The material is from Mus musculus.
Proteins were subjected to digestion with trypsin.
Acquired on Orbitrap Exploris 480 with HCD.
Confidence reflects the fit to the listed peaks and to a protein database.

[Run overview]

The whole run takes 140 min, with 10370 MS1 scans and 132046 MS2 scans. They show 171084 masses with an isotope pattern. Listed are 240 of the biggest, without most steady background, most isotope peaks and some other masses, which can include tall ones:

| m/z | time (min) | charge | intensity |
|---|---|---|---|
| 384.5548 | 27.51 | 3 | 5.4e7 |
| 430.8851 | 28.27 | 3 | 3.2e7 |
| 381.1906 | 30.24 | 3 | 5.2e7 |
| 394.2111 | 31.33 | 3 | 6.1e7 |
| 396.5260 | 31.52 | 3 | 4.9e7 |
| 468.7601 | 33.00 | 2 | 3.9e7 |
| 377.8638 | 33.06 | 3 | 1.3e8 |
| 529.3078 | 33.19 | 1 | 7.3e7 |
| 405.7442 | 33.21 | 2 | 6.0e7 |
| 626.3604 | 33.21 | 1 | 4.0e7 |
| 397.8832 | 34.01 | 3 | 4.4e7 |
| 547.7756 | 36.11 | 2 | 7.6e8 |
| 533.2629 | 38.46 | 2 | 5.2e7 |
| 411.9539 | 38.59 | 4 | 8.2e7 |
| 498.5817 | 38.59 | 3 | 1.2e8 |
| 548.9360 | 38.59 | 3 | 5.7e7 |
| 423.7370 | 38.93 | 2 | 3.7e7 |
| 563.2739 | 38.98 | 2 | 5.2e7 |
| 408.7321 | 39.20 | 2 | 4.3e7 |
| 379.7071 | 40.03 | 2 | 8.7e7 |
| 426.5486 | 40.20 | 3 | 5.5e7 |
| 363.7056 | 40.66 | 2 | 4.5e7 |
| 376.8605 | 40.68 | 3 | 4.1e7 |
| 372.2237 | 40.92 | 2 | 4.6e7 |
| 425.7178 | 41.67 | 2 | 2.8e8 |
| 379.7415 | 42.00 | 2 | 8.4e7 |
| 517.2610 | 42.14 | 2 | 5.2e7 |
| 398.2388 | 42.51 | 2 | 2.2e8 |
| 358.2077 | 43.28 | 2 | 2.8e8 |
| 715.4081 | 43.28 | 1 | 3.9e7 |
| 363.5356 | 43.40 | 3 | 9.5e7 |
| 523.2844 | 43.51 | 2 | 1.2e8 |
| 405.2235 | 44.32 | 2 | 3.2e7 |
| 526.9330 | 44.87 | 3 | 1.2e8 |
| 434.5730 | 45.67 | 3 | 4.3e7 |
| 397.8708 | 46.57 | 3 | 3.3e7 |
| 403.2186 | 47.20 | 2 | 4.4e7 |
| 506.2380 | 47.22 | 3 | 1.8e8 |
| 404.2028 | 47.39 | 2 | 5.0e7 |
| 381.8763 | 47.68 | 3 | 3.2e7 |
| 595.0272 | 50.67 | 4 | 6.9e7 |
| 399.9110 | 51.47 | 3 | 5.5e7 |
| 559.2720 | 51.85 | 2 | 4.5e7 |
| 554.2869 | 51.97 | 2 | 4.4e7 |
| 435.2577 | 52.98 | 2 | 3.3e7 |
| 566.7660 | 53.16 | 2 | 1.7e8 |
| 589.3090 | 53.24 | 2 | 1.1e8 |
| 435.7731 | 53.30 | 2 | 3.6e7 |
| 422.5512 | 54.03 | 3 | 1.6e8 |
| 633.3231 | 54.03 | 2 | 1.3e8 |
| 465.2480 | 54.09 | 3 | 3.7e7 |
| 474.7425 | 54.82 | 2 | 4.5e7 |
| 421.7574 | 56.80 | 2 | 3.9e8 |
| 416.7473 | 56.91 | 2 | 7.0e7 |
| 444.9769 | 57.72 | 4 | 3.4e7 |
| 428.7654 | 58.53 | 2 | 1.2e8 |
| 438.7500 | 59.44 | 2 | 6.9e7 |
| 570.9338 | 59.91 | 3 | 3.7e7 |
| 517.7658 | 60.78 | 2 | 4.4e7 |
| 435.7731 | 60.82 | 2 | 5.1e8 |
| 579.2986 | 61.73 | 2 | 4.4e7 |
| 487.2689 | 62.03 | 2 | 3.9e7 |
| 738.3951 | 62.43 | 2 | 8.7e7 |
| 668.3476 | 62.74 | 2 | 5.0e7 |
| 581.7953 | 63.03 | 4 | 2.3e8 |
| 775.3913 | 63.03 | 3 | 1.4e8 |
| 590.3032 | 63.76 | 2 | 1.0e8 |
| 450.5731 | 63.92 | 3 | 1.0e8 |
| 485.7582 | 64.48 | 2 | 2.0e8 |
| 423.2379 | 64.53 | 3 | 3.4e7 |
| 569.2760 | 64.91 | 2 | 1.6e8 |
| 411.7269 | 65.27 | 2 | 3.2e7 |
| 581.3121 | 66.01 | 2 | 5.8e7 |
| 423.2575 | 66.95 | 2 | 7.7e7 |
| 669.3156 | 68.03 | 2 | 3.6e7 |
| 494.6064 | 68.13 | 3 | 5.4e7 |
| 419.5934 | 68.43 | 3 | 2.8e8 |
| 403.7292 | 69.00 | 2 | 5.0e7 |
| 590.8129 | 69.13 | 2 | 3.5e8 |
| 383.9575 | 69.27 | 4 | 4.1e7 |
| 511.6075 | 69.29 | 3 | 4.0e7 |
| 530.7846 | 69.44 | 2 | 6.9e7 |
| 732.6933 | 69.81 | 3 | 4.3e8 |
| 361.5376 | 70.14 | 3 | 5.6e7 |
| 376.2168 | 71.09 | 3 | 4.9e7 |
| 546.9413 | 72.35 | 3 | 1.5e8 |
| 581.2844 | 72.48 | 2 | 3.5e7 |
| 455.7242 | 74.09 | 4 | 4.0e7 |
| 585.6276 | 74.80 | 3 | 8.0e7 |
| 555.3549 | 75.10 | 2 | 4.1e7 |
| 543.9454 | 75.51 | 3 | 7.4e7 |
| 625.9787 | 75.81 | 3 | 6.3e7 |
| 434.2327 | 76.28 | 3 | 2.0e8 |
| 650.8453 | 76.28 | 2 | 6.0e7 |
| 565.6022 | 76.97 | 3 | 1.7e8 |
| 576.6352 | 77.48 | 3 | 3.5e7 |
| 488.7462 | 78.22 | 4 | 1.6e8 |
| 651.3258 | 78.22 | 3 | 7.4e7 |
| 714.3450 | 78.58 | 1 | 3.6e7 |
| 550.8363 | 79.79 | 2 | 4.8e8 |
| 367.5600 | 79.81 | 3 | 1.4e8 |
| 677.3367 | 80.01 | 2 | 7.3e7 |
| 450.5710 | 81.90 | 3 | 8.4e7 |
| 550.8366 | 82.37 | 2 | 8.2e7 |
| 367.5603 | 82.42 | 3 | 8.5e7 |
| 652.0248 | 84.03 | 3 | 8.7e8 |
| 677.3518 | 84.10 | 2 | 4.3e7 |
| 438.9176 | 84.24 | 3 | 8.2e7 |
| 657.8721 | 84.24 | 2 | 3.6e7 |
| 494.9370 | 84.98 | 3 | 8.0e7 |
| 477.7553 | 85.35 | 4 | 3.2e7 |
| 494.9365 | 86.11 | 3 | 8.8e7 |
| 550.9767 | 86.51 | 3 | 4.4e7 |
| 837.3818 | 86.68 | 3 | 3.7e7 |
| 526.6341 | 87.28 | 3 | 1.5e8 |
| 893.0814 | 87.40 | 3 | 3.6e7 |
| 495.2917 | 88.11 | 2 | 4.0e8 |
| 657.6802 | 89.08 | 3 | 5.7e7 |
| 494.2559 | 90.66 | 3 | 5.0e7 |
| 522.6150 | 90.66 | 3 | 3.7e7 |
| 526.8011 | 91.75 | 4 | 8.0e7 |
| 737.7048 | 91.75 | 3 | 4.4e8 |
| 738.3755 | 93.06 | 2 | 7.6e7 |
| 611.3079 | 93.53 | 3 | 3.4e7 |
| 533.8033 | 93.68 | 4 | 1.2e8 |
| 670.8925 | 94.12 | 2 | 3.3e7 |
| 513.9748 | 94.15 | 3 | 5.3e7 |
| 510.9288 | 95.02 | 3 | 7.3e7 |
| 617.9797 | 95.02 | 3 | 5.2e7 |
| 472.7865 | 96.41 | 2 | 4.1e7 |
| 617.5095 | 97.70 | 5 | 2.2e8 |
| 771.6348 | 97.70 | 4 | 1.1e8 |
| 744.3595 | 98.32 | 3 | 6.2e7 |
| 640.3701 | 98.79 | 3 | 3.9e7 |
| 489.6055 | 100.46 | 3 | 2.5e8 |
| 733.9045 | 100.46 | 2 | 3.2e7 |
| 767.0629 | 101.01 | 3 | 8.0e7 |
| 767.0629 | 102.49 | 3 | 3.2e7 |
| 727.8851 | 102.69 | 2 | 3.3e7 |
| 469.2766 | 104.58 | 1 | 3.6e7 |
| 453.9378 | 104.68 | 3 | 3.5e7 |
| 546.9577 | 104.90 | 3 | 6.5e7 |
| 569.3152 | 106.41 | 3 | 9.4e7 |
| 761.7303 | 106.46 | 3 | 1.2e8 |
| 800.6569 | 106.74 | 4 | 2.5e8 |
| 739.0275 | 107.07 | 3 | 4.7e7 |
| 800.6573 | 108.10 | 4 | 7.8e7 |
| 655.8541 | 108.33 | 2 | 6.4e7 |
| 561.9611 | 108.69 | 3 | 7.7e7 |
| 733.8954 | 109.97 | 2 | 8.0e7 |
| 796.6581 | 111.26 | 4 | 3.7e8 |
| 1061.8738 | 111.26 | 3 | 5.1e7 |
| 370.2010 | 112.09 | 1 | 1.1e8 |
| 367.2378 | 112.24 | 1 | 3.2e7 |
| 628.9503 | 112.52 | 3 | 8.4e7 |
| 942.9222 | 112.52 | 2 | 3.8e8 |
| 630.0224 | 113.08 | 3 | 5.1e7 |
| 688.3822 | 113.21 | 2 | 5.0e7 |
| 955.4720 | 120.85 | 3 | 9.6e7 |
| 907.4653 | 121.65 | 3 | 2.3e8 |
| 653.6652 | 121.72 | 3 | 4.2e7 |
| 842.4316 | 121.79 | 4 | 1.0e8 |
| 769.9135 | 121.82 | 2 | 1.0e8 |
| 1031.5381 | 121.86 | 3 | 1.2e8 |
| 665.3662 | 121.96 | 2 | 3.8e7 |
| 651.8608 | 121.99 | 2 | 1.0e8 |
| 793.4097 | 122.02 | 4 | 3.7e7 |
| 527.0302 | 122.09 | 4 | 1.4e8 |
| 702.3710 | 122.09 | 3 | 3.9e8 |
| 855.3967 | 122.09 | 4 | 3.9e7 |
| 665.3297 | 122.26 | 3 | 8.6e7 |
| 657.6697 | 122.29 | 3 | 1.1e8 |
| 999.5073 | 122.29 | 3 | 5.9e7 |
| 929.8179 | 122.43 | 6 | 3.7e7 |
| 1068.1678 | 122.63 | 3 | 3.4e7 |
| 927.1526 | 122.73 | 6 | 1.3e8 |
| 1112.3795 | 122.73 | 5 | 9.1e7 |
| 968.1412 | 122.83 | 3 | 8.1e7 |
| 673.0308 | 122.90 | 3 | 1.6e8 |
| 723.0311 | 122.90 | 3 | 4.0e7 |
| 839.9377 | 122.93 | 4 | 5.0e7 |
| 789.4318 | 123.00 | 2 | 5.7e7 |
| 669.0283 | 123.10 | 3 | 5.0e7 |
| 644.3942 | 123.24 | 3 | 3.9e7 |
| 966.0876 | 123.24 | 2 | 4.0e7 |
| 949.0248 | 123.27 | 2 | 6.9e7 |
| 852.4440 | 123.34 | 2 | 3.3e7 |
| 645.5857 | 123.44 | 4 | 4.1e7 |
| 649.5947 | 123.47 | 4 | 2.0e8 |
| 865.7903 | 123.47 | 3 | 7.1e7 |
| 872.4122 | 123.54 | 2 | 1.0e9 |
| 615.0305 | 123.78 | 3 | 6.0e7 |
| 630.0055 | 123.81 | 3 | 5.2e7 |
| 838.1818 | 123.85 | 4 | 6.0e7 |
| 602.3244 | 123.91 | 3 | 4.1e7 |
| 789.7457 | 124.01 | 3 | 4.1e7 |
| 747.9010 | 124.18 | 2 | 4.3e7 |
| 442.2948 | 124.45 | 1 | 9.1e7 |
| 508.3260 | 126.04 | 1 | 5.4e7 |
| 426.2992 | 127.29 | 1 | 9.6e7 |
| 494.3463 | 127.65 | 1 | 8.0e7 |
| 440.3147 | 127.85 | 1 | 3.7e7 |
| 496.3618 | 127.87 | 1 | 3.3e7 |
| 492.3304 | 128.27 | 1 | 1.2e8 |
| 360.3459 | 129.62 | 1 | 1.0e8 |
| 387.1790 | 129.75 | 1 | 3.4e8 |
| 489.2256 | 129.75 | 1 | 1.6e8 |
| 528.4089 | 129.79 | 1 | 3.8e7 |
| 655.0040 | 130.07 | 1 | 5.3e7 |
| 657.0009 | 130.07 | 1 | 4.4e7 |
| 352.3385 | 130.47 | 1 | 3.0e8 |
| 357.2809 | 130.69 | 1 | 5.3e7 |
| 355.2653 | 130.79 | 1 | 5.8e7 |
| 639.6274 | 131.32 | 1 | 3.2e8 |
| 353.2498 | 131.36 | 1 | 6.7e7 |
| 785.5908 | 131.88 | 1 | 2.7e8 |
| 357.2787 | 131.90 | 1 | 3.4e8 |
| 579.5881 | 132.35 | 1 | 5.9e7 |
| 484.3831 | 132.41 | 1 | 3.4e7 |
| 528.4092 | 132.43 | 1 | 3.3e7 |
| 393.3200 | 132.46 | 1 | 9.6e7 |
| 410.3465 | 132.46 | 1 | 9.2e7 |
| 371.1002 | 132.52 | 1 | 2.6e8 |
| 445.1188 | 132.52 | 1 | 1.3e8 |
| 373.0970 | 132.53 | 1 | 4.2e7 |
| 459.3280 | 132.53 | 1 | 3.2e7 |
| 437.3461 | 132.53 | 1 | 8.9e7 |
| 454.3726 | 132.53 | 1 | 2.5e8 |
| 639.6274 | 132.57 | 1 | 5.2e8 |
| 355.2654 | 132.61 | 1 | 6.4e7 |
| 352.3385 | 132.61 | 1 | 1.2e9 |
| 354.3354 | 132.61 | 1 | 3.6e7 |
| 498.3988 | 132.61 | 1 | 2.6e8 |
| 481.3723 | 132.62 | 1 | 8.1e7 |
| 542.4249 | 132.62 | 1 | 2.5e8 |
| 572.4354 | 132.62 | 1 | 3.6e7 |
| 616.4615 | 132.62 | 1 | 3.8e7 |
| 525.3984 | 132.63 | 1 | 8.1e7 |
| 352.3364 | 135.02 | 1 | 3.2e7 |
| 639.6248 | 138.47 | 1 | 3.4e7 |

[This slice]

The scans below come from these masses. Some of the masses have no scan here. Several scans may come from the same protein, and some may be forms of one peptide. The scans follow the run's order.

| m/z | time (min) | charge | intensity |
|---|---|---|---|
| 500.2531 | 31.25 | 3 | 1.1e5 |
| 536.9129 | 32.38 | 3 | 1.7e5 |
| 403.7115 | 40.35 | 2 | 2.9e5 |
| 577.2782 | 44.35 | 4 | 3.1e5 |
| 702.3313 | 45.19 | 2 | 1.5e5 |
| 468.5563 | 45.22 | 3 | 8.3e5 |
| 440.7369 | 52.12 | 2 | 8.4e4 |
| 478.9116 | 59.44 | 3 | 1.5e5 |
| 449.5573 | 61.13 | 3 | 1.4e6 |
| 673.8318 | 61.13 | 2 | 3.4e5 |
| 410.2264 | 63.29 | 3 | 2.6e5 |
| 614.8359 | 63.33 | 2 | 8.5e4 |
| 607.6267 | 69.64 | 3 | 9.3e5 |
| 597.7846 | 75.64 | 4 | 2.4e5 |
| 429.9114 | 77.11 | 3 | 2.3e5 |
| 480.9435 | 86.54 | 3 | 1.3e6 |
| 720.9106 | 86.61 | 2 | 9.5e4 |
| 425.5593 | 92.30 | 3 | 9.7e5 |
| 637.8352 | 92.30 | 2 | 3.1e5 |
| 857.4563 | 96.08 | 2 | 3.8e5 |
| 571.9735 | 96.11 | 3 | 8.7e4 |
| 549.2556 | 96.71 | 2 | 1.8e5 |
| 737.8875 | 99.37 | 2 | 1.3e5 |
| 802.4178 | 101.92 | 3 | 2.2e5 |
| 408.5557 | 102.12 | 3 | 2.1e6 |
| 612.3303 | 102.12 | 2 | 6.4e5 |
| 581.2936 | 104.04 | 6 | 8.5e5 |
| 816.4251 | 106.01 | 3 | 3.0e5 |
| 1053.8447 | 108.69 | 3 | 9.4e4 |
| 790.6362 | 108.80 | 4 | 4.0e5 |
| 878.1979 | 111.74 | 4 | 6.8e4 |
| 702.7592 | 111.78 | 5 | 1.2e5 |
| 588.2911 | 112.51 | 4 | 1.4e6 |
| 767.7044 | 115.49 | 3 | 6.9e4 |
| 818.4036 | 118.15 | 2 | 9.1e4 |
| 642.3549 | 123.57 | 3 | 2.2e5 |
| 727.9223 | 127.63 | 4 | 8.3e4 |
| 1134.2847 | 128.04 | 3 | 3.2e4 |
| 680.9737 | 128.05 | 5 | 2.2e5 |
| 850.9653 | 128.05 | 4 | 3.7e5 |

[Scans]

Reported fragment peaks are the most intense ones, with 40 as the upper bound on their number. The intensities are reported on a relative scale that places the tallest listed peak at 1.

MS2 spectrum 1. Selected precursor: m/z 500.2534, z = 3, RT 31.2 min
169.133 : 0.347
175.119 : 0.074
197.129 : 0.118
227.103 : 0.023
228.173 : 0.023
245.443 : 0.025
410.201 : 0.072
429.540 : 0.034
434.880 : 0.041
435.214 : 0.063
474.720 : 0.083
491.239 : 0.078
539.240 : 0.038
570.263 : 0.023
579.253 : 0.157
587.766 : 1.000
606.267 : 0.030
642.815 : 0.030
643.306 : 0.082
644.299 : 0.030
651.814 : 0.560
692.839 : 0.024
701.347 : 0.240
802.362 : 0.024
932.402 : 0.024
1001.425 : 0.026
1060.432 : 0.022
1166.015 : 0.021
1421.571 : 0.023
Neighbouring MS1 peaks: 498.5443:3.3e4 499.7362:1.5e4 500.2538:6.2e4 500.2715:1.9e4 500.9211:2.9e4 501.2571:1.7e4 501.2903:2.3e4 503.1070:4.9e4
First choice: PVKPEEGRDMANR
Est. probability: 0.99
Matched peaks: 175.119 (y1); 491.239 (y4); 606.267 (y5); 410.201 (y7²⁺); 474.720 (y8²⁺); 539.240 (y9²⁺); 587.766 (y10²⁺); 651.814 (y11²⁺); 434.880 (y11³⁺); 701.347 (y12²⁺); 197.129 (b2); 802.362 (y7-NH3); 579.253 (y10-NH3²⁺); 642.815 (y11-H2O²⁺); 643.306 (y11-NH3²⁺); 692.839 (y12-NH3²⁺); 169.133 (a2); 227.103 (internal PE); 435.214 (y11³⁺ isotope)

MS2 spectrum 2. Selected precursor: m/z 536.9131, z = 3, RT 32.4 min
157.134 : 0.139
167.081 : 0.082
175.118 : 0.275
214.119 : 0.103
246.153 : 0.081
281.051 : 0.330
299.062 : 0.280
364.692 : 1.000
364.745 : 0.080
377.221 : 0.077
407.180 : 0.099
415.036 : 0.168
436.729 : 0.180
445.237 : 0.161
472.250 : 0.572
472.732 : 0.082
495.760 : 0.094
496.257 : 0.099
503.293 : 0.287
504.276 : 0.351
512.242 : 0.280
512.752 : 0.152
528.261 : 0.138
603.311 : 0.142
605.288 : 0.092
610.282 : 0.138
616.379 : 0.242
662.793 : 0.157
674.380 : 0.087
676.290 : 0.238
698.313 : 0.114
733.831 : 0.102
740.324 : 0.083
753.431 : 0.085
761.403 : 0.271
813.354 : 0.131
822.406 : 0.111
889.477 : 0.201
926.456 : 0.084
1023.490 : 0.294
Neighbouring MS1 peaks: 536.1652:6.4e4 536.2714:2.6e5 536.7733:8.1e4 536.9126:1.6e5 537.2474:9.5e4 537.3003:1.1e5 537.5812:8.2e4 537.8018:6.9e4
First choice: AAAADGEPLHNEEER
Est. probability: 0.99
Matched peaks: 175.118 (y1); 676.290 (y5); 813.354 (y6); 407.180 (y6²⁺); 1023.490 (y8); 512.242 (y8²⁺); 605.288 (y10²⁺); 662.793 (y11²⁺); 698.313 (y12²⁺); 733.831 (y13²⁺); 214.119 (b3)

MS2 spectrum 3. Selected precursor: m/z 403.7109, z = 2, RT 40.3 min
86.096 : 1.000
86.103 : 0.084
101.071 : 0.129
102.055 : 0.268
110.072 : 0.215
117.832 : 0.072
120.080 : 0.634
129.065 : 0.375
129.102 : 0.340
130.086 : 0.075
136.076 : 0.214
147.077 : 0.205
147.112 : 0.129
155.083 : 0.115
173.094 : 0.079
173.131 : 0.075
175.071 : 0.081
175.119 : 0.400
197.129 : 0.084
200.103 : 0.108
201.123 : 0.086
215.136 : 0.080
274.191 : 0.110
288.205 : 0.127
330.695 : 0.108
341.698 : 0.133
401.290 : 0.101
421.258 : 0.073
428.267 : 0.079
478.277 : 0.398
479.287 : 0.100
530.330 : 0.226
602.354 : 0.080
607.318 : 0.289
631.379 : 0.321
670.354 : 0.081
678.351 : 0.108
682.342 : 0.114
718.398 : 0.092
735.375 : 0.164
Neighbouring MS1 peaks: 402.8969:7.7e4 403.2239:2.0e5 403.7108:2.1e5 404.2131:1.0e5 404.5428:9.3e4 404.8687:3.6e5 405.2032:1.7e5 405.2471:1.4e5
First choice: AGAEGFVR
Est. probability: 0.99
Matched peaks: 175.119 (y1); 274.191 (y2); 421.258 (y3); 478.277 (y4); 607.318 (y5); 678.351 (y6); 735.375 (y7); 129.065 (b2); 200.103 (b3); 101.071 (a2); 102.055 (imm. E); 120.080 (imm. F)

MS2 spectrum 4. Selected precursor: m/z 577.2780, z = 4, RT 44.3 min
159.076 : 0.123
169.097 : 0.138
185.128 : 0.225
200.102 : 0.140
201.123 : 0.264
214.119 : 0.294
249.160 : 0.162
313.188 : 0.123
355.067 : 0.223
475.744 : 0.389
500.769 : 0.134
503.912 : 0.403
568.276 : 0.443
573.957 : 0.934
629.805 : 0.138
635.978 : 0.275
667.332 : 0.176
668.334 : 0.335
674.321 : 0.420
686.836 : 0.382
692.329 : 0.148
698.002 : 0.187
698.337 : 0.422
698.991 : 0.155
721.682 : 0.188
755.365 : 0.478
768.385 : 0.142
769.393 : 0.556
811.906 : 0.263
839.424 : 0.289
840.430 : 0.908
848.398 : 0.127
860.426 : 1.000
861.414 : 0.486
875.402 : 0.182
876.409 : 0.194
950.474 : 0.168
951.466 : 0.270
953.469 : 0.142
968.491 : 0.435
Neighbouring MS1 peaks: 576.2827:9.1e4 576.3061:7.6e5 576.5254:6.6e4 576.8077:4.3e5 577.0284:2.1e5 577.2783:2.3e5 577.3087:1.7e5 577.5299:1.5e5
First choice: AAAADGEPLHNEEERAGAGQVGR at M+1
Est. probability: 0.90
Matched peaks: 500.769 (y10²⁺); 629.805 (y12²⁺); 686.836 (y13²⁺); 755.365 (y14²⁺); 503.912 (y14³⁺); 811.906 (y15²⁺); 860.426 (y16²⁺); 573.957 (y16³⁺); 953.469 (y18²⁺); 635.978 (y18³⁺); 674.321 (y19³⁺); 698.002 (y20³⁺); 721.682 (y21³⁺); 214.119 (b3); 200.102 (internal AGA); 698.337 (y20³⁺ isotope)

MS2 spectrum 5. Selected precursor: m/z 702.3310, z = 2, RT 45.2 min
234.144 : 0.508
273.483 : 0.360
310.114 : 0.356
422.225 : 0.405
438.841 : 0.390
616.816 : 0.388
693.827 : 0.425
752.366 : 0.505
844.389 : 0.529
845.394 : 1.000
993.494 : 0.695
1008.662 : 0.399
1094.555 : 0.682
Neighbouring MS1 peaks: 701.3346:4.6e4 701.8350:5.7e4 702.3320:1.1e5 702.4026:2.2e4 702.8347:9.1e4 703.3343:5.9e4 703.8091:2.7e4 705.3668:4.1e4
First choice: DGHTLQSGWTSSK
Est. probability: 0.90
Matched peaks: 234.144 (y2); 422.225 (y4); 752.366 (y7); 993.494 (y9); 1094.555 (y10); 310.114 (b3); 693.827 (prec-NH3²⁺)

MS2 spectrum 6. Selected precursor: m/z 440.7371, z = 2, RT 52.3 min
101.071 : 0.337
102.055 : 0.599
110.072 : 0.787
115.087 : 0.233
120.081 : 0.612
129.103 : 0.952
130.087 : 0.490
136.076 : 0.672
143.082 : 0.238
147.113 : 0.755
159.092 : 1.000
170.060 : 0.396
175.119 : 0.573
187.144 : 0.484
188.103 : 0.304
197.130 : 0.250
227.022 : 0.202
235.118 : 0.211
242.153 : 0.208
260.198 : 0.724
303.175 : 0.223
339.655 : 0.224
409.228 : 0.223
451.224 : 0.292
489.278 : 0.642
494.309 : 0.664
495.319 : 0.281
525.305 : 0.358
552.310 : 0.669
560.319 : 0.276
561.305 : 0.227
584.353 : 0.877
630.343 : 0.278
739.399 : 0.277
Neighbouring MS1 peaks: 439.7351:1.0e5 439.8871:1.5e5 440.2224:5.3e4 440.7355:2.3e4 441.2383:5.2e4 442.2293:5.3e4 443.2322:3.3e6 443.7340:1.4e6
First choice: no reliable match

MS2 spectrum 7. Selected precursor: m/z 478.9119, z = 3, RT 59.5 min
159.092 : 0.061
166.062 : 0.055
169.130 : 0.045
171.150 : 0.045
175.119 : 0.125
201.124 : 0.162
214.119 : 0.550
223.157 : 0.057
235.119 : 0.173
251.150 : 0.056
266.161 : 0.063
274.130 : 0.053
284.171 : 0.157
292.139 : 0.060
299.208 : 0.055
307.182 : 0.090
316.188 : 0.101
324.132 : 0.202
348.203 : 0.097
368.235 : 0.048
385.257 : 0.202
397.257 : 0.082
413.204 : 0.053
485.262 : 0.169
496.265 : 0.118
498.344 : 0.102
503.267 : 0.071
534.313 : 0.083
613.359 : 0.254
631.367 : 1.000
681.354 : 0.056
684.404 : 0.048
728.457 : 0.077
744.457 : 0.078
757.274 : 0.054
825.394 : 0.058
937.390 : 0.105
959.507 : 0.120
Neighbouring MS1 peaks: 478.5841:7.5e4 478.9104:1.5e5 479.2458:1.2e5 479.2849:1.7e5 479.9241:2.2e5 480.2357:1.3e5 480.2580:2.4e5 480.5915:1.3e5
First choice: KDYQSEADLPIR
Est. probability: 0.90
Matched peaks: 175.119 (y1); 385.257 (y3); 498.344 (y4); 684.404 (y6); 937.390 (b8)

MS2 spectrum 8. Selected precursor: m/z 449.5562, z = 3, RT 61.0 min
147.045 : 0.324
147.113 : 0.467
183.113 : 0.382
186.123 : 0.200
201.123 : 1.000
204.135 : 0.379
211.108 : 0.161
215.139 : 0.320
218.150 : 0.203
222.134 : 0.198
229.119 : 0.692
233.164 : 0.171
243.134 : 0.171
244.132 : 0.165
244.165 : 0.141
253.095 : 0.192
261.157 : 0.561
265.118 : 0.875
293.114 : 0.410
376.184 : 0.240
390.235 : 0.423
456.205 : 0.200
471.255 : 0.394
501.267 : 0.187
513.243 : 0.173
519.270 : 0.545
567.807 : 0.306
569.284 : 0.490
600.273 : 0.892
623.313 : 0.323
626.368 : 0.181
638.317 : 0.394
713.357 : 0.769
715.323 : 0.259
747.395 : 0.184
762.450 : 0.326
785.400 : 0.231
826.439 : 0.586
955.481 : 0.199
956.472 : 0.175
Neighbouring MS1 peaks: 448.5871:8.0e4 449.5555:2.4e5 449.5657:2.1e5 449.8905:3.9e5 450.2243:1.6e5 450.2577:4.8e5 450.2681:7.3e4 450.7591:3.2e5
First choice: YEVEILSHDNK
Est. probability: 0.99
Matched peaks: 147.113 (y1); 261.157 (y2); 376.184 (y3); 513.243 (y4); 600.273 (y5); 713.357 (y6); 826.439 (y7); 955.481 (y8); 293.114 (b2); 747.395 (b6); 244.132 (y2-NH3); 519.270 (y9-NH3²⁺); 265.118 (a2); 183.113 (internal LS-H2O); 201.123 (internal LS); 211.108 (internal EV-H2O); 215.139 (internal EI-CO); 229.119 (internal EV); 243.134 (internal EI); 253.095 (internal HD)

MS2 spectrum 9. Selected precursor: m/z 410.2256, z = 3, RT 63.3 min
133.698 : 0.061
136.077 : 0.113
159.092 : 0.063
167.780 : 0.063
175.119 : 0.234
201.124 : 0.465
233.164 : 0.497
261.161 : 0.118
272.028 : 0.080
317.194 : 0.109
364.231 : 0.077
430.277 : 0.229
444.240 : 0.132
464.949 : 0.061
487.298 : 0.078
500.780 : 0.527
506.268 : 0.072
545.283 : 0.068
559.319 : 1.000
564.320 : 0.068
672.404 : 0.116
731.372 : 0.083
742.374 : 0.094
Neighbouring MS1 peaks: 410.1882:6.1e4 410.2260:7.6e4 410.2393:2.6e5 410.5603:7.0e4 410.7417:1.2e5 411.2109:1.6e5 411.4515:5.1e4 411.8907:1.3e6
First choice: DLLREDLAQR
Est. probability: 0.99
Matched peaks: 175.119 (y1); 487.298 (y4); 731.372 (y6); 444.240 (y7²⁺); 500.780 (y8²⁺); 742.374 (b6); 201.124 (a2)
Another precursor seems to contribute: FIEIAAR, 2+, precursor 410.24. Ions: 261.161 (b2); 317.194 (y3); 430.277 (y4); 559.319 (y5); 672.404 (y6)

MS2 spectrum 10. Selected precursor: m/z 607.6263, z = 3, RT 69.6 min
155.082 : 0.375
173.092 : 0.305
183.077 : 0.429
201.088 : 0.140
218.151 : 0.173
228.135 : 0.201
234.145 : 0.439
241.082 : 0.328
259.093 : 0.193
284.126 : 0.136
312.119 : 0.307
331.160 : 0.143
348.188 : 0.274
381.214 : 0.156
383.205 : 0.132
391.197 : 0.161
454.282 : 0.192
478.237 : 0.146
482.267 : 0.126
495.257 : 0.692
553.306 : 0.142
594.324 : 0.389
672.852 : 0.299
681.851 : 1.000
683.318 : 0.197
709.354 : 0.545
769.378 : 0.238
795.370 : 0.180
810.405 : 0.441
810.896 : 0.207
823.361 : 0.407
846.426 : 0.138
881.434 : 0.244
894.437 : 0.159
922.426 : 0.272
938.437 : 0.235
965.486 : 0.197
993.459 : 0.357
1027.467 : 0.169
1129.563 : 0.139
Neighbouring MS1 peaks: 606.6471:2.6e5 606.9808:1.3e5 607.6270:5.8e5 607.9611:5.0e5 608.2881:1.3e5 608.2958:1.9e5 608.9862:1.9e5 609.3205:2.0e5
First choice: EAEEPREVATDVFNSK
Est. probability: 0.99
Matched peaks: 234.145 (y2); 348.188 (y3); 495.257 (y4); 594.324 (y5); 709.354 (y6); 810.405 (y7); 881.434 (y8); 681.851 (y12²⁺); 810.896 (y14²⁺); 846.426 (y15²⁺); 201.088 (b2); 331.160 (y3-NH3); 478.237 (y4-NH3); 672.852 (y12-H2O²⁺); 183.077 (b2-H2O); 312.119 (b3-H2O); 823.361 (b7-H2O); 922.426 (b8-H2O); 993.459 (b9-H2O); 173.092 (a2); 241.082 (internal EE-H2O); 259.093 (internal EE); 383.205 (internal EPR); 553.306 (internal PREVA)

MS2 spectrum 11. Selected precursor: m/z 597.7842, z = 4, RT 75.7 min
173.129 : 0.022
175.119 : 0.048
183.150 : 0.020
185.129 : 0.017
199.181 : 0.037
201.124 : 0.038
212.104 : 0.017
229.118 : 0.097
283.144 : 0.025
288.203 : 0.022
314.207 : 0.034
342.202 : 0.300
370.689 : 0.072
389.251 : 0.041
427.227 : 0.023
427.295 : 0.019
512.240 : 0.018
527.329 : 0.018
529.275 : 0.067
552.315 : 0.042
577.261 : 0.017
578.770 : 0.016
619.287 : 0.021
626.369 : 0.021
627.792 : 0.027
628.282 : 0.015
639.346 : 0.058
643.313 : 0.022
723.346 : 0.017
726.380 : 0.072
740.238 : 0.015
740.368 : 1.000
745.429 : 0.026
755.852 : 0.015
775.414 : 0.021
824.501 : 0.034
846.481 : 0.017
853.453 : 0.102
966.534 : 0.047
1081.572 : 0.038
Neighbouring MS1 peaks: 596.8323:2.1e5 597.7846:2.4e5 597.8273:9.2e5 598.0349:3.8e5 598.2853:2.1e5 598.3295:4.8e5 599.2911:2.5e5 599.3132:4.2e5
First choice: YFKDGYHIETYSSASSYTIR
Est. probability: 0.90
Matched peaks: 175.119 (y1); 288.203 (y2); 389.251 (y3); 552.315 (y4); 639.346 (y5); 726.380 (y6); 627.792 (b10²⁺); 283.144 (a2)
Another precursor seems to contribute: IDIIPNPQER, 2+, precursor 597.83. Ions: 229.118 (b2); 342.202 (b3); 529.275 (y4); 643.313 (y5); 740.368 (y6); 853.453 (y7); 966.534 (y8)

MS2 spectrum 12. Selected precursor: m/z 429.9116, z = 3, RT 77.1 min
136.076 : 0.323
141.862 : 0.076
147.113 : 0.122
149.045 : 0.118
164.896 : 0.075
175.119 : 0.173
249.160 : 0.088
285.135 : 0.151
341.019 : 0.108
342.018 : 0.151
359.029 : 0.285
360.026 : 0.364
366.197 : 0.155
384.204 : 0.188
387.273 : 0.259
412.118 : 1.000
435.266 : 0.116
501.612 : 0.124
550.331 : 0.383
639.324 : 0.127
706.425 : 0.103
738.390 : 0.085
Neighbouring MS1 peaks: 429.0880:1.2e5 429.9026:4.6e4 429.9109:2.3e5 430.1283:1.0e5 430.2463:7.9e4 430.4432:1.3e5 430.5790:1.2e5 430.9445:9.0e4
First choice: HFVPTGVYIVR
Est. probability: 0.99
Matched peaks: 175.119 (y1); 387.273 (y3); 550.331 (y4); 706.425 (y6); 285.135 (b2); 384.204 (b3); 639.324 (b6); 738.390 (b7); 366.197 (b3-H2O); 136.076 (imm. Y)

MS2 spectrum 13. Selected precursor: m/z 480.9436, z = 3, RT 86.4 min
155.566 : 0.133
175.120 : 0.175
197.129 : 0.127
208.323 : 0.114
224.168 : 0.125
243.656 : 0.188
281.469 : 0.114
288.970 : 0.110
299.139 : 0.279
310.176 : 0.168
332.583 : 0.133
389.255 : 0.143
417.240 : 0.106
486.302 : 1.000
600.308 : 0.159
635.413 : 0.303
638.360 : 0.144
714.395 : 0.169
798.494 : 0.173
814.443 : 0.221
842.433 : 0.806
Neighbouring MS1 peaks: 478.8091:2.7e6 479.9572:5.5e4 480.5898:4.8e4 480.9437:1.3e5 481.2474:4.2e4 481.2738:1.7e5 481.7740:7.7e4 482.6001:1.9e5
First choice: SQRVELEIPTIR
Est. probability: 0.90
Matched peaks: 175.120 (y1); 389.255 (y3); 486.302 (y4); 243.656 (y4²⁺); 600.308 (b5); 842.433 (b7); 814.443 (a7)

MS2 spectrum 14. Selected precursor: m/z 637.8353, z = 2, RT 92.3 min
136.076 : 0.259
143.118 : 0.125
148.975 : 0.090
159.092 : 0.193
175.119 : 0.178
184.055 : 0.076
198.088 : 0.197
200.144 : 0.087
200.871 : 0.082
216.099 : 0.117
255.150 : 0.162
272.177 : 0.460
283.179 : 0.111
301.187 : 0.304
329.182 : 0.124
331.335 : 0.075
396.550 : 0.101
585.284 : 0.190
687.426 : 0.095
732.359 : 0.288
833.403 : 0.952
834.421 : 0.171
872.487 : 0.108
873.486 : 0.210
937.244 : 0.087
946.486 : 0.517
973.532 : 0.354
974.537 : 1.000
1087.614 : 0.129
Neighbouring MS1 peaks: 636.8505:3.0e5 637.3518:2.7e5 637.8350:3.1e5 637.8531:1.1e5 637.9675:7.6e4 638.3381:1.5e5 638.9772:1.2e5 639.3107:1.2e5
First choice: GTGLITFSWHR
Est. probability: 0.99
Matched peaks: 175.119 (y1); 585.284 (y4); 732.359 (y5); 833.403 (y6); 946.486 (y7); 216.099 (b3); 329.182 (b4); 198.088 (b3-H2O); 301.187 (a4); 159.092 (imm. W)

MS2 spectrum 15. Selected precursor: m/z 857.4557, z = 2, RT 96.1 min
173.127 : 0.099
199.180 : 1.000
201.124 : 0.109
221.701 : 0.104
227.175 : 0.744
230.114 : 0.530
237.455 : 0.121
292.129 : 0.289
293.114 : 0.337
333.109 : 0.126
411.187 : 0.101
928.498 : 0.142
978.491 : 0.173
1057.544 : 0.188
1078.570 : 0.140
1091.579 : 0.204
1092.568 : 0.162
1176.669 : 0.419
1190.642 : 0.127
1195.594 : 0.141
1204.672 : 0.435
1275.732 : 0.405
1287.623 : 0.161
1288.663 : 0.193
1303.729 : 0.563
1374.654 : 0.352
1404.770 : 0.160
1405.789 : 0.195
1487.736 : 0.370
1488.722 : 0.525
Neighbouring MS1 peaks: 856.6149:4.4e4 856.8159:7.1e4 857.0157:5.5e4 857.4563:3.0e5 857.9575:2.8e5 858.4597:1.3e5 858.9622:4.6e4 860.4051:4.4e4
First choice: IILSTEDRYIVTQY
Est. probability: 0.99
Matched peaks: 411.187 (y3); 1057.544 (y8); 1287.623 (y10); 1374.654 (y11); 1487.736 (y12); 227.175 (b2); 928.498 (b8); 1091.579 (b9); 1204.672 (b10); 1303.729 (b11); 1404.770 (b12); 292.129 (y2-H2O); 293.114 (y2-NH3); 199.180 (a2); 1176.669 (a10); 1275.732 (a11); 173.127 (internal LS-CO); 201.124 (internal LS); 230.114 (internal TQ)

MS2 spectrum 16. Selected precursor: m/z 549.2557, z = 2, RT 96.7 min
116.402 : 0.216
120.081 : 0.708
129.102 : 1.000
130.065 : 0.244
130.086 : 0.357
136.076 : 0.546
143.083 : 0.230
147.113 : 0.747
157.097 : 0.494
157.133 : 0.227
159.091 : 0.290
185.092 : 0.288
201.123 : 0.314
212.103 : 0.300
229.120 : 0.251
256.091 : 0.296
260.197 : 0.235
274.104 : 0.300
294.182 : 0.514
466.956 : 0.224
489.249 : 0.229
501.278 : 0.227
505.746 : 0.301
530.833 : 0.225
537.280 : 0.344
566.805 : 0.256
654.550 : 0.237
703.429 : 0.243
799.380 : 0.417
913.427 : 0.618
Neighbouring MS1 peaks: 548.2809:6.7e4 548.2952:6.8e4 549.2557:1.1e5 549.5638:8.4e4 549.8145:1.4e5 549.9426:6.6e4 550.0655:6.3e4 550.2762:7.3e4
First choice: SPNFDGWFK
Est. probability: 0.99
Matched peaks: 147.113 (y1); 294.182 (y2); 537.280 (y4); 799.380 (y6); 913.427 (y7); 505.746 (y8²⁺); 185.092 (b2); 129.102 (y1-H2O); 130.086 (y1-NH3); 157.097 (a2); 212.103 (internal PN); 120.081 (imm. F); 159.091 (imm. W)

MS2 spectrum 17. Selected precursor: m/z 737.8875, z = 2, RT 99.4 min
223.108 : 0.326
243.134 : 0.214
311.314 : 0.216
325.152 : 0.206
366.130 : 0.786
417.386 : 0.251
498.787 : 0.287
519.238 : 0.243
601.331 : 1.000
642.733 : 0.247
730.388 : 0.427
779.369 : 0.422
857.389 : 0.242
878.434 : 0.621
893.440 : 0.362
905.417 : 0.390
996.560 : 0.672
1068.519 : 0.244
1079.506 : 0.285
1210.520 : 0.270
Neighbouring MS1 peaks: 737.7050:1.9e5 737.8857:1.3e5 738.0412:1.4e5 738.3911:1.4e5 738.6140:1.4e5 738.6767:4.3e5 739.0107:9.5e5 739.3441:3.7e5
First choice: SYDLPHLQNFIK
Est. probability: 0.90
Matched peaks: 996.560 (y8); 498.787 (y8²⁺); 366.130 (b3); 1068.519 (b9); 223.108 (a2)
Another precursor seems to contribute: FFDHSGTLVMDAYEPEISR, 3+, precursor 738.68. Ions: 601.331 (y5); 893.440 (y7); 905.417 (b8); 1079.506 (y9)

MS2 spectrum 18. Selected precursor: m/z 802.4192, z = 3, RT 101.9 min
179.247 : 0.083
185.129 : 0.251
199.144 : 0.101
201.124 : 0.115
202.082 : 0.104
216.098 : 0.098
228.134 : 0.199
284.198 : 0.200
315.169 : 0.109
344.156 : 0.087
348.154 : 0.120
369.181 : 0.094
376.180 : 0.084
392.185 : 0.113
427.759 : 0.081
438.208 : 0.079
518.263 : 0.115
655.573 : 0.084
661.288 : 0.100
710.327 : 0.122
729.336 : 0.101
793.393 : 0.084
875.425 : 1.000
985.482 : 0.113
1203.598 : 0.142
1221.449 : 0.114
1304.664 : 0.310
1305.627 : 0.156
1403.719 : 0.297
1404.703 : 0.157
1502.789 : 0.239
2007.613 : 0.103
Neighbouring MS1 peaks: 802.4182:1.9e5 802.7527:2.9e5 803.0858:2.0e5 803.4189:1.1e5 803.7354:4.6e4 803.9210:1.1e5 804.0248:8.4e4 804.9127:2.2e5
First choice: INSAAFEAVVVTNTIPQEDKMK
Est. probability: 0.90
Matched peaks: 875.425 (y7); 1203.598 (y10); 1304.664 (y11); 1403.719 (y12); 1502.789 (y13); 228.134 (b2); 315.169 (b3); 369.181 (b4-NH3); 985.482 (b10-NH3); 199.144 (internal VV); 201.124 (internal VT); 202.082 (internal NS); 216.098 (internal TN); 344.156 (internal NSAA); 348.154 (internal AFE)

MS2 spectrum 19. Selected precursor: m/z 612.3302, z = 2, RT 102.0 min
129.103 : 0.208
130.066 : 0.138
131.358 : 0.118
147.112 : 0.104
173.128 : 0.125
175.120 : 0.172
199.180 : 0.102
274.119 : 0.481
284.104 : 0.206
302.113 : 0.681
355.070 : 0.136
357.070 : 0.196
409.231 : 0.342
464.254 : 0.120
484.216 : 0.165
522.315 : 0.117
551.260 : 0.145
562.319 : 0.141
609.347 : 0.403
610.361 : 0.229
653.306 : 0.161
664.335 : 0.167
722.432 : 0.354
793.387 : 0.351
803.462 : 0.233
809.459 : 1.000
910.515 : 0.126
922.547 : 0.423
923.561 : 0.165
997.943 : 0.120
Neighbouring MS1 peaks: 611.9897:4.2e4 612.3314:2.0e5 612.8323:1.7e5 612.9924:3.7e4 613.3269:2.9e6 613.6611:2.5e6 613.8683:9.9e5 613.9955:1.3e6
First choice: DWLSISLPHR
Est. probability: 0.99
Matched peaks: 175.120 (y1); 409.231 (y3); 522.315 (y4); 609.347 (y5); 722.432 (y6); 809.459 (y7); 922.547 (y8); 302.113 (b2); 284.104 (b2-H2O); 484.216 (b4-H2O); 274.119 (a2)

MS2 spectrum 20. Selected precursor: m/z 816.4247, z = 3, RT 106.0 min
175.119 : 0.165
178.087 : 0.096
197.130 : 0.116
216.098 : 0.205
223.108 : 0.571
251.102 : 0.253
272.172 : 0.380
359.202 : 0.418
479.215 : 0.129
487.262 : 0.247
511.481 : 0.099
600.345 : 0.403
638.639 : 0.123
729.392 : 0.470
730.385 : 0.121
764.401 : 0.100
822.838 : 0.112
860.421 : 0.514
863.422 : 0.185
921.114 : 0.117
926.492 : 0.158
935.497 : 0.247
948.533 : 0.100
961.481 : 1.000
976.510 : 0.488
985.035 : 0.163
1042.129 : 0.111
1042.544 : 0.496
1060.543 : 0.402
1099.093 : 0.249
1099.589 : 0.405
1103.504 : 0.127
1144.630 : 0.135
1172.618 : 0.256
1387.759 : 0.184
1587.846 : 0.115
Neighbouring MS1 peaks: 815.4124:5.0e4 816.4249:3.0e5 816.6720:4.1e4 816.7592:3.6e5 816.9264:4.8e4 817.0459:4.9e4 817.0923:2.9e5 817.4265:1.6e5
First choice: SYIDVERIPVSQVTMEIQPSR
Est. probability: 0.99
Matched peaks: 175.119 (y1); 359.202 (y3); 487.262 (y4); 600.345 (y5); 729.392 (y6); 860.421 (y7); 961.481 (y8); 1060.543 (y9); 935.497 (y16²⁺); 985.035 (y17²⁺); 1042.544 (y18²⁺); 1099.093 (y19²⁺); 251.102 (b2); 479.215 (b4); 863.422 (b7); 976.510 (b8); 1172.618 (b10); 1587.846 (b14); 926.492 (y16-H2O²⁺); 223.108 (a2); 1144.630 (a10); 197.130 (internal PV); 216.098 (internal SQ); 1099.589 (y19²⁺ isotope)

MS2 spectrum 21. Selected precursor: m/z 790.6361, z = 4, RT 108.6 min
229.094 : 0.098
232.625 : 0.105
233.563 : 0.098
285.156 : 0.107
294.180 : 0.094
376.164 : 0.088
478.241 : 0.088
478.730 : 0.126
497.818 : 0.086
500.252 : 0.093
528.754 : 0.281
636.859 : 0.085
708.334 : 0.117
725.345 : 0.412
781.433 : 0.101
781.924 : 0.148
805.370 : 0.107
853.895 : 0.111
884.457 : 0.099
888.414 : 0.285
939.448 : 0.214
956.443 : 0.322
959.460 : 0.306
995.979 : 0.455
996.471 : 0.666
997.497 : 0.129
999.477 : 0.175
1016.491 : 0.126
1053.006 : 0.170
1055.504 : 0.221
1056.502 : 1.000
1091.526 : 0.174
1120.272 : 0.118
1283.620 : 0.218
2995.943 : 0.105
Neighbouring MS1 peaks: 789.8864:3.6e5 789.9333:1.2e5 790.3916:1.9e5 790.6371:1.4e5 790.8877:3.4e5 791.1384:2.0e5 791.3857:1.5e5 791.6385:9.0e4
First choice: LGNPSRSEDVLDYGPFKDIPAYSQDTFK
Est. probability: 0.90
Matched peaks: 294.180 (y2); 725.345 (y6); 888.414 (y7); 959.460 (y8); 1056.502 (y9); 528.754 (y9²⁺); 996.471 (y17²⁺); 1053.006 (y18²⁺); 285.156 (b3); 956.443 (b9); 478.730 (b9²⁺); 1055.504 (b10); 1283.620 (b12); 995.979 (b18²⁺)

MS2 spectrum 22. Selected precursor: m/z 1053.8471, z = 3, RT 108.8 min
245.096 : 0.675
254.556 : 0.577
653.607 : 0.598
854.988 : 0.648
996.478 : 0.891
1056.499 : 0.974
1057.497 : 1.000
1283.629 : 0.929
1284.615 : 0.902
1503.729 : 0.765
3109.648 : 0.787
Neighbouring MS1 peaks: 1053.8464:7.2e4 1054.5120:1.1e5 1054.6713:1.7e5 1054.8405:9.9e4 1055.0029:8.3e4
The same neutral mass as scan 21, at another charge and at about the same time. The peaks in common include scan 21's b12, y9 and y17²⁺.
First choice: LGNPSRSEDVLDYGPFKDIPAYSQDTFK
Est. probability: 0.60
Matched peaks: 1056.499 (y9); 1284.615 (y11); 996.478 (y17²⁺); 1283.629 (b12); 1503.729 (b14); 1057.497 (y9 isotope)

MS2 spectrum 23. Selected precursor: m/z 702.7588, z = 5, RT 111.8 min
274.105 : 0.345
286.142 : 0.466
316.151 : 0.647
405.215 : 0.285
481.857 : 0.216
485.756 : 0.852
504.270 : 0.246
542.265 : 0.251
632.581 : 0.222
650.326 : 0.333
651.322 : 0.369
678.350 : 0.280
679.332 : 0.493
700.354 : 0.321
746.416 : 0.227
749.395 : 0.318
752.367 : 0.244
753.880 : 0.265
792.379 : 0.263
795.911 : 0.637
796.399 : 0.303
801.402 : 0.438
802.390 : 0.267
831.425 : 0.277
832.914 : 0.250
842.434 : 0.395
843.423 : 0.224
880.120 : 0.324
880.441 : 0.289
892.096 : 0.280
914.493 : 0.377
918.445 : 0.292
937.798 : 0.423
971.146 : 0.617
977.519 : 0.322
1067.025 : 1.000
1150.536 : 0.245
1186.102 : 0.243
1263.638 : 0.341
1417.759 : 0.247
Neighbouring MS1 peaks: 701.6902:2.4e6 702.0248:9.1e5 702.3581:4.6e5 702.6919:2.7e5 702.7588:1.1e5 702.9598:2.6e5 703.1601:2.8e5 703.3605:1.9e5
First choice: TVDLGLTGDLGVVHPSLGDSANKLEENVHYFGR
Est. probability: 0.90
Matched peaks: 542.265 (y4); 679.332 (y5); 1150.536 (y9); 918.445 (y16²⁺); 650.326 (y17³⁺); 1067.025 (y19²⁺); 842.434 (y23³⁺); 880.120 (y24³⁺); 971.146 (y27³⁺); 316.151 (b3); 274.105 (internal TGD); 286.142 (internal DLG)

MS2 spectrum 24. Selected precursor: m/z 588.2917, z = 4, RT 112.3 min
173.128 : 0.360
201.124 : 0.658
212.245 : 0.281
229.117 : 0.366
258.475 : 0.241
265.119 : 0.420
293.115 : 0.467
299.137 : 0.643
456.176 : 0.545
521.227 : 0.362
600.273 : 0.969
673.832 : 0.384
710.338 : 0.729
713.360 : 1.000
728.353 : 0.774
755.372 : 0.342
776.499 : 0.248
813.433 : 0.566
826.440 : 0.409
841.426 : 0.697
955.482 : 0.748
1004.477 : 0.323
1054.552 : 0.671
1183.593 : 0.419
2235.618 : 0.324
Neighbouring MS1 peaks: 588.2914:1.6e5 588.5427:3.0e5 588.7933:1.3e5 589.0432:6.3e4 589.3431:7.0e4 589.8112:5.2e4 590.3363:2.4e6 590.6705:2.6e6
Compared with scan 8, this peptide measures about 1003.49 Da heavier. The peaks in common include scan 8's y5, y6, y7 and y8.
First choice: GRWPGSSLYYEVEILSHDNK
Est. probability: 0.90
Matched peaks: 600.273 (y5); 713.360 (y6); 826.440 (y7); 955.482 (y8); 1054.552 (y9); 1183.593 (y10); 673.832 (y11²⁺); 728.353 (b7); 841.426 (b8); 710.338 (b7-H2O); 813.433 (a8); 173.128 (internal SL-CO); 201.124 (internal SL); 229.117 (internal EV); 265.119 (internal YE-CO); 293.115 (internal YE); 456.176 (internal YYE); 521.227 (internal YEVE)

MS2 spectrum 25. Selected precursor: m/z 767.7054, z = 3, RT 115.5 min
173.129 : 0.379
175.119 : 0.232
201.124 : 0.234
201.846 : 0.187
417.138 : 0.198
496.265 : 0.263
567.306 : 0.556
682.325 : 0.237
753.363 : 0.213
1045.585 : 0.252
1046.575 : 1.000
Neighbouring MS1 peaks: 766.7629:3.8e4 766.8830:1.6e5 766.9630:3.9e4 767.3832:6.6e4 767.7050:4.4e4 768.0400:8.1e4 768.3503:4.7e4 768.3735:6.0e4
First choice: SLYGDLDAALSAEELADAPHSR
Est. probability: 0.90
Matched peaks: 175.119 (y1); 496.265 (y4); 567.306 (y5); 682.325 (y6); 753.363 (y7); 201.124 (b2); 173.129 (a2)

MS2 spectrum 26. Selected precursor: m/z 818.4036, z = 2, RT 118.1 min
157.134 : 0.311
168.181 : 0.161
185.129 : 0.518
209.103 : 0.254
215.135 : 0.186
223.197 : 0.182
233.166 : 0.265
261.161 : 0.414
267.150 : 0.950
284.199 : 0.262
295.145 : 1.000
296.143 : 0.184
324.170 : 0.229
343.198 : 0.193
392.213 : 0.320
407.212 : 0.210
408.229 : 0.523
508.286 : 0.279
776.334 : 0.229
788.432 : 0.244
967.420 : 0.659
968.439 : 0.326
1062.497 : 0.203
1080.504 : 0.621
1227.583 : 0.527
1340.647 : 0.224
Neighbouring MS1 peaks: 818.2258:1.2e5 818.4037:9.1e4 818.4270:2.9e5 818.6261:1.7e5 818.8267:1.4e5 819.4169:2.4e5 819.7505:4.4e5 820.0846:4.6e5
First choice: FFLFIDTTEETGSK at M+1
Est. probability: 0.90
Matched peaks: 392.213 (y4); 967.420 (y9); 1080.504 (y10); 1227.583 (y11); 1340.647 (y12); 295.145 (b2); 408.229 (b3); 1062.497 (y10-H2O); 267.150 (a2); 233.166 (internal FL-CO); 261.161 (internal FL)

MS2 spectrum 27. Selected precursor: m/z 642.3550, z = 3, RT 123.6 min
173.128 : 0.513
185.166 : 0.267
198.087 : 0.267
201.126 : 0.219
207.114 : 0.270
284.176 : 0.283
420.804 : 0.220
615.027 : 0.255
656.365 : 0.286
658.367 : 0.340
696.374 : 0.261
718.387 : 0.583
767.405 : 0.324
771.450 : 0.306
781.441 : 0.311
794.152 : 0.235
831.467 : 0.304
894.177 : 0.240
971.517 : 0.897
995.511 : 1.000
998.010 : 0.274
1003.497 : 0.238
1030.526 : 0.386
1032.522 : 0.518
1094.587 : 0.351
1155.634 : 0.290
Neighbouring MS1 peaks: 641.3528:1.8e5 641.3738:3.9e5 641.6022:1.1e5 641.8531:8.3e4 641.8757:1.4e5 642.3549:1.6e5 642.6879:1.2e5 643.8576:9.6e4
First choice: ARPLEEALDVIVSTFHK
Est. probability: 0.90
Matched peaks: 284.176 (y2); 718.387 (y6); 831.467 (y7); 696.374 (b6); 767.405 (b7); 995.511 (b9); 1094.587 (b10)

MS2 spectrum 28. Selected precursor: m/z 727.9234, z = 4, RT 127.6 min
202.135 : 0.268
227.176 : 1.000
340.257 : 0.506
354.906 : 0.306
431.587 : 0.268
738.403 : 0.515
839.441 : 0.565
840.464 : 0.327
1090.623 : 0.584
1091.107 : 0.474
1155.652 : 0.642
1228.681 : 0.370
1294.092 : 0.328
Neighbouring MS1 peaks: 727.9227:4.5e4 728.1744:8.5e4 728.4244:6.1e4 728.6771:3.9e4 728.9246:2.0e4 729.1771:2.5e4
First choice: ILLIFEGTNEILRLFIALTGLQHAGR
Est. probability: 0.60
Matched peaks: 738.403 (y7); 1090.623 (y20²⁺); 1228.681 (y22²⁺); 227.176 (b2); 340.257 (b3)

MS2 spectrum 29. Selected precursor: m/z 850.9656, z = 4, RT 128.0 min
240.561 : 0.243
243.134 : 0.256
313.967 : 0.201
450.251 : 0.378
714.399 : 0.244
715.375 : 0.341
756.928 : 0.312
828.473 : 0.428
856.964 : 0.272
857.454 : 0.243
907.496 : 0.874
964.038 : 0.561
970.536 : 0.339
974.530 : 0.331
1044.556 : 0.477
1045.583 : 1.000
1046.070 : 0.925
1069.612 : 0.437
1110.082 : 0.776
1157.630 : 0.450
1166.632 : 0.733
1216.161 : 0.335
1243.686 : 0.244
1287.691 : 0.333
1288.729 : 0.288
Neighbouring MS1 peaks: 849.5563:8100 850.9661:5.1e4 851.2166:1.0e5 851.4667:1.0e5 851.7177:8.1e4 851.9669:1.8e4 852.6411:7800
First choice: VGAGAPVYLAAVLEYLTAEILELAGNAARDNKK
Est. probability: 0.90
Matched peaks: 1044.556 (y10); 1157.630 (y11); 756.928 (y14²⁺); 856.964 (y16²⁺); 907.496 (y17²⁺); 964.038 (y18²⁺); 1045.583 (y19²⁺); 1110.082 (y20²⁺); 1166.632 (y21²⁺); 1216.161 (y22²⁺); 715.375 (b8); 828.473 (b9); 970.536 (b11); 1069.612 (b12); 714.399 (y6-NH3); 243.134 (internal LE)

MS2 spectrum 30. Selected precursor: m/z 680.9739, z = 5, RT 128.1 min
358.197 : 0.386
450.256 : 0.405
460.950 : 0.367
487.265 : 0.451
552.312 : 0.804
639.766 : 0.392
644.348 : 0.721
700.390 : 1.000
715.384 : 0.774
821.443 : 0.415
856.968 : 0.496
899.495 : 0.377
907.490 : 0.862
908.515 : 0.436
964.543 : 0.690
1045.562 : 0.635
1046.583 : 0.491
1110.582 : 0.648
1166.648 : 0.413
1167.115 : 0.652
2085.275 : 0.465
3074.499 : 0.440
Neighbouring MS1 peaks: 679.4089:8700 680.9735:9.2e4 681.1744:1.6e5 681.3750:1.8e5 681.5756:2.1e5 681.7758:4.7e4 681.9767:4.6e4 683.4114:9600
Same neutral mass as scan 29, at another charge and at about the same time. Recurring here: scan 29's b8, y16²⁺, y17²⁺, y19²⁺ and y21²⁺.
First choice: VGAGAPVYLAAVLEYLTAEILELAGNAARDNKK
Est. probability: 0.90
Matched peaks: 487.265 (y9²⁺); 700.390 (y13²⁺); 821.443 (y15²⁺); 856.968 (y16²⁺); 907.490 (y17²⁺); 1045.562 (y19²⁺); 1166.648 (y21²⁺); 552.312 (b7); 715.384 (b8); 899.495 (b10)

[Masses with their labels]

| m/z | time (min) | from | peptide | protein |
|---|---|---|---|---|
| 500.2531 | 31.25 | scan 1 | PVKPEEGRDMANR | Rhoa |
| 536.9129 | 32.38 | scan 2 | AAAADGEPLHNEEER | Ddrgk1 |
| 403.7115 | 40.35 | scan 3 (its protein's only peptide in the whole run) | AGAEGFVR | Htatip2 (rests on one peptide) |
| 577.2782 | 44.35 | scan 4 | AAAADGEPLHNEEERAGAGQVGR at M+1 | Ddrgk1 |
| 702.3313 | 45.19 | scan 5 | DGHTLQSGWTSSK | Fcrl2 |
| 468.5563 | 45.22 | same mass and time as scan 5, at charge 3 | DGHTLQSGWTSSK | Fcrl2 |
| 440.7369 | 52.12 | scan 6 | unknown | - |
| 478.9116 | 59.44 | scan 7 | KDYQSEADLPIR | Znf638 |
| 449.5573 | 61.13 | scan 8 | YEVEILSHDNK | Lbr |
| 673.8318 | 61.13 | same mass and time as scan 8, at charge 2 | YEVEILSHDNK | Lbr |
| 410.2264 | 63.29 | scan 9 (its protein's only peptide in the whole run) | DLLREDLAQR | Ggt5 (rests on one peptide) |
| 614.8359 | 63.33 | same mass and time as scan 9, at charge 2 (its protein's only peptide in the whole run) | DLLREDLAQR | Ggt5 (rests on one peptide) |
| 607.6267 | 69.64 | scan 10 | EAEEPREVATDVFNSK | Tnfaip8 |
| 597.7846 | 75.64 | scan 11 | YFKDGYHIETYSSASSYTIR | Fcrl2 |
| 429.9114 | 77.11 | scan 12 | HFVPTGVYIVR | Cmtr1 |
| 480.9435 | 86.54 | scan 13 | SQRVELEIPTIR | Fcrl2 |
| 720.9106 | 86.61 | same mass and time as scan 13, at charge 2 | SQRVELEIPTIR | Fcrl2 |
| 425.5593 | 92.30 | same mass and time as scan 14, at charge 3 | GTGLITFSWHR | Fcrl2 |
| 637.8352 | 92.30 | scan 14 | GTGLITFSWHR | Fcrl2 |
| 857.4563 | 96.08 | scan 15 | IILSTEDRYIVTQY | Lbr |
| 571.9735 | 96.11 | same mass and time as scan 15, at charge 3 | IILSTEDRYIVTQY | Lbr |
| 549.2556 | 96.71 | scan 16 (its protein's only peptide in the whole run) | SPNFDGWFK | Dennd6a (rests on one peptide) |
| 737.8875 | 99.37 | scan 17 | SYDLPHLQNFIK | Enpp4 |
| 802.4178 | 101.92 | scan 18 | INSAAFEAVVVTNTIPQEDKMK | Prps2 |
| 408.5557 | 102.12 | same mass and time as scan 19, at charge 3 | DWLSISLPHR | Fcrl2 |
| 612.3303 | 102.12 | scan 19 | DWLSISLPHR | Fcrl2 |
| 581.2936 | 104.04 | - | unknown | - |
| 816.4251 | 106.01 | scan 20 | SYIDVERIPVSQVTMEIQPSR | Fcrl2 |
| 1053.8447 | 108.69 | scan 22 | LGNPSRSEDVLDYGPFKDIPAYSQDTFK (uncertain) | Rpn1, if the peptide is right |
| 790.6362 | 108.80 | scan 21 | LGNPSRSEDVLDYGPFKDIPAYSQDTFK | Rpn1 |
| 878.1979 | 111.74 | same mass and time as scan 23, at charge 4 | TVDLGLTGDLGVVHPSLGDSANKLEENVHYFGR | Acad9 |
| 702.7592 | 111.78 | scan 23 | TVDLGLTGDLGVVHPSLGDSANKLEENVHYFGR | Acad9 |
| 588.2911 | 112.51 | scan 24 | GRWPGSSLYYEVEILSHDNK | Lbr |
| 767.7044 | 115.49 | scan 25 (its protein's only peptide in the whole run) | SLYGDLDAALSAEELADAPHSR | Mtcl2 (rests on one peptide) |
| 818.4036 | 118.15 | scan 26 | FFLFIDTTEETGSK at M+1 | Fcrl2 |
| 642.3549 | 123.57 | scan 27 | ARPLEEALDVIVSTFHK | S100a4 |
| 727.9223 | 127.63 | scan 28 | ILLIFEGTNEILRLFIALTGLQHAGR (uncertain) | Acad9, if the peptide is right |
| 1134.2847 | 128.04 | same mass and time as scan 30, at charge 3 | VGAGAPVYLAAVLEYLTAEILELAGNAARDNKK | H2ac4 (or a close relative) |
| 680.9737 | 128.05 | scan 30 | VGAGAPVYLAAVLEYLTAEILELAGNAARDNKK | H2ac4 (or a close relative) |
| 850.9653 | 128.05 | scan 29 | VGAGAPVYLAAVLEYLTAEILELAGNAARDNKK | H2ac4 (or a close relative) |

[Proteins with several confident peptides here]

- Scans 2 and 4: 2 peptides of DDRGK domain-containing protein 1 (Ddrgk1, Q80WW9). These scans cover residues 28-50 of its 315 residues.
- Scans 5, 11, 13, 14, 19, 20 and 26: 7 peptides of Fc receptor-like S, scavenger receptor (Fcrl2, Q91YK7). These scans cover residues 18-27, 51-70, 88-101, 151-163, 195-215, 240-250 and 264-275 of its 509 residues.
- Scans 8, 15 and 24: 3 peptides of Delta(14)-sterol reductase LBR (Lbr, Q3U9G9). These scans cover residues 14-33 and 163-176 of its 626 residues.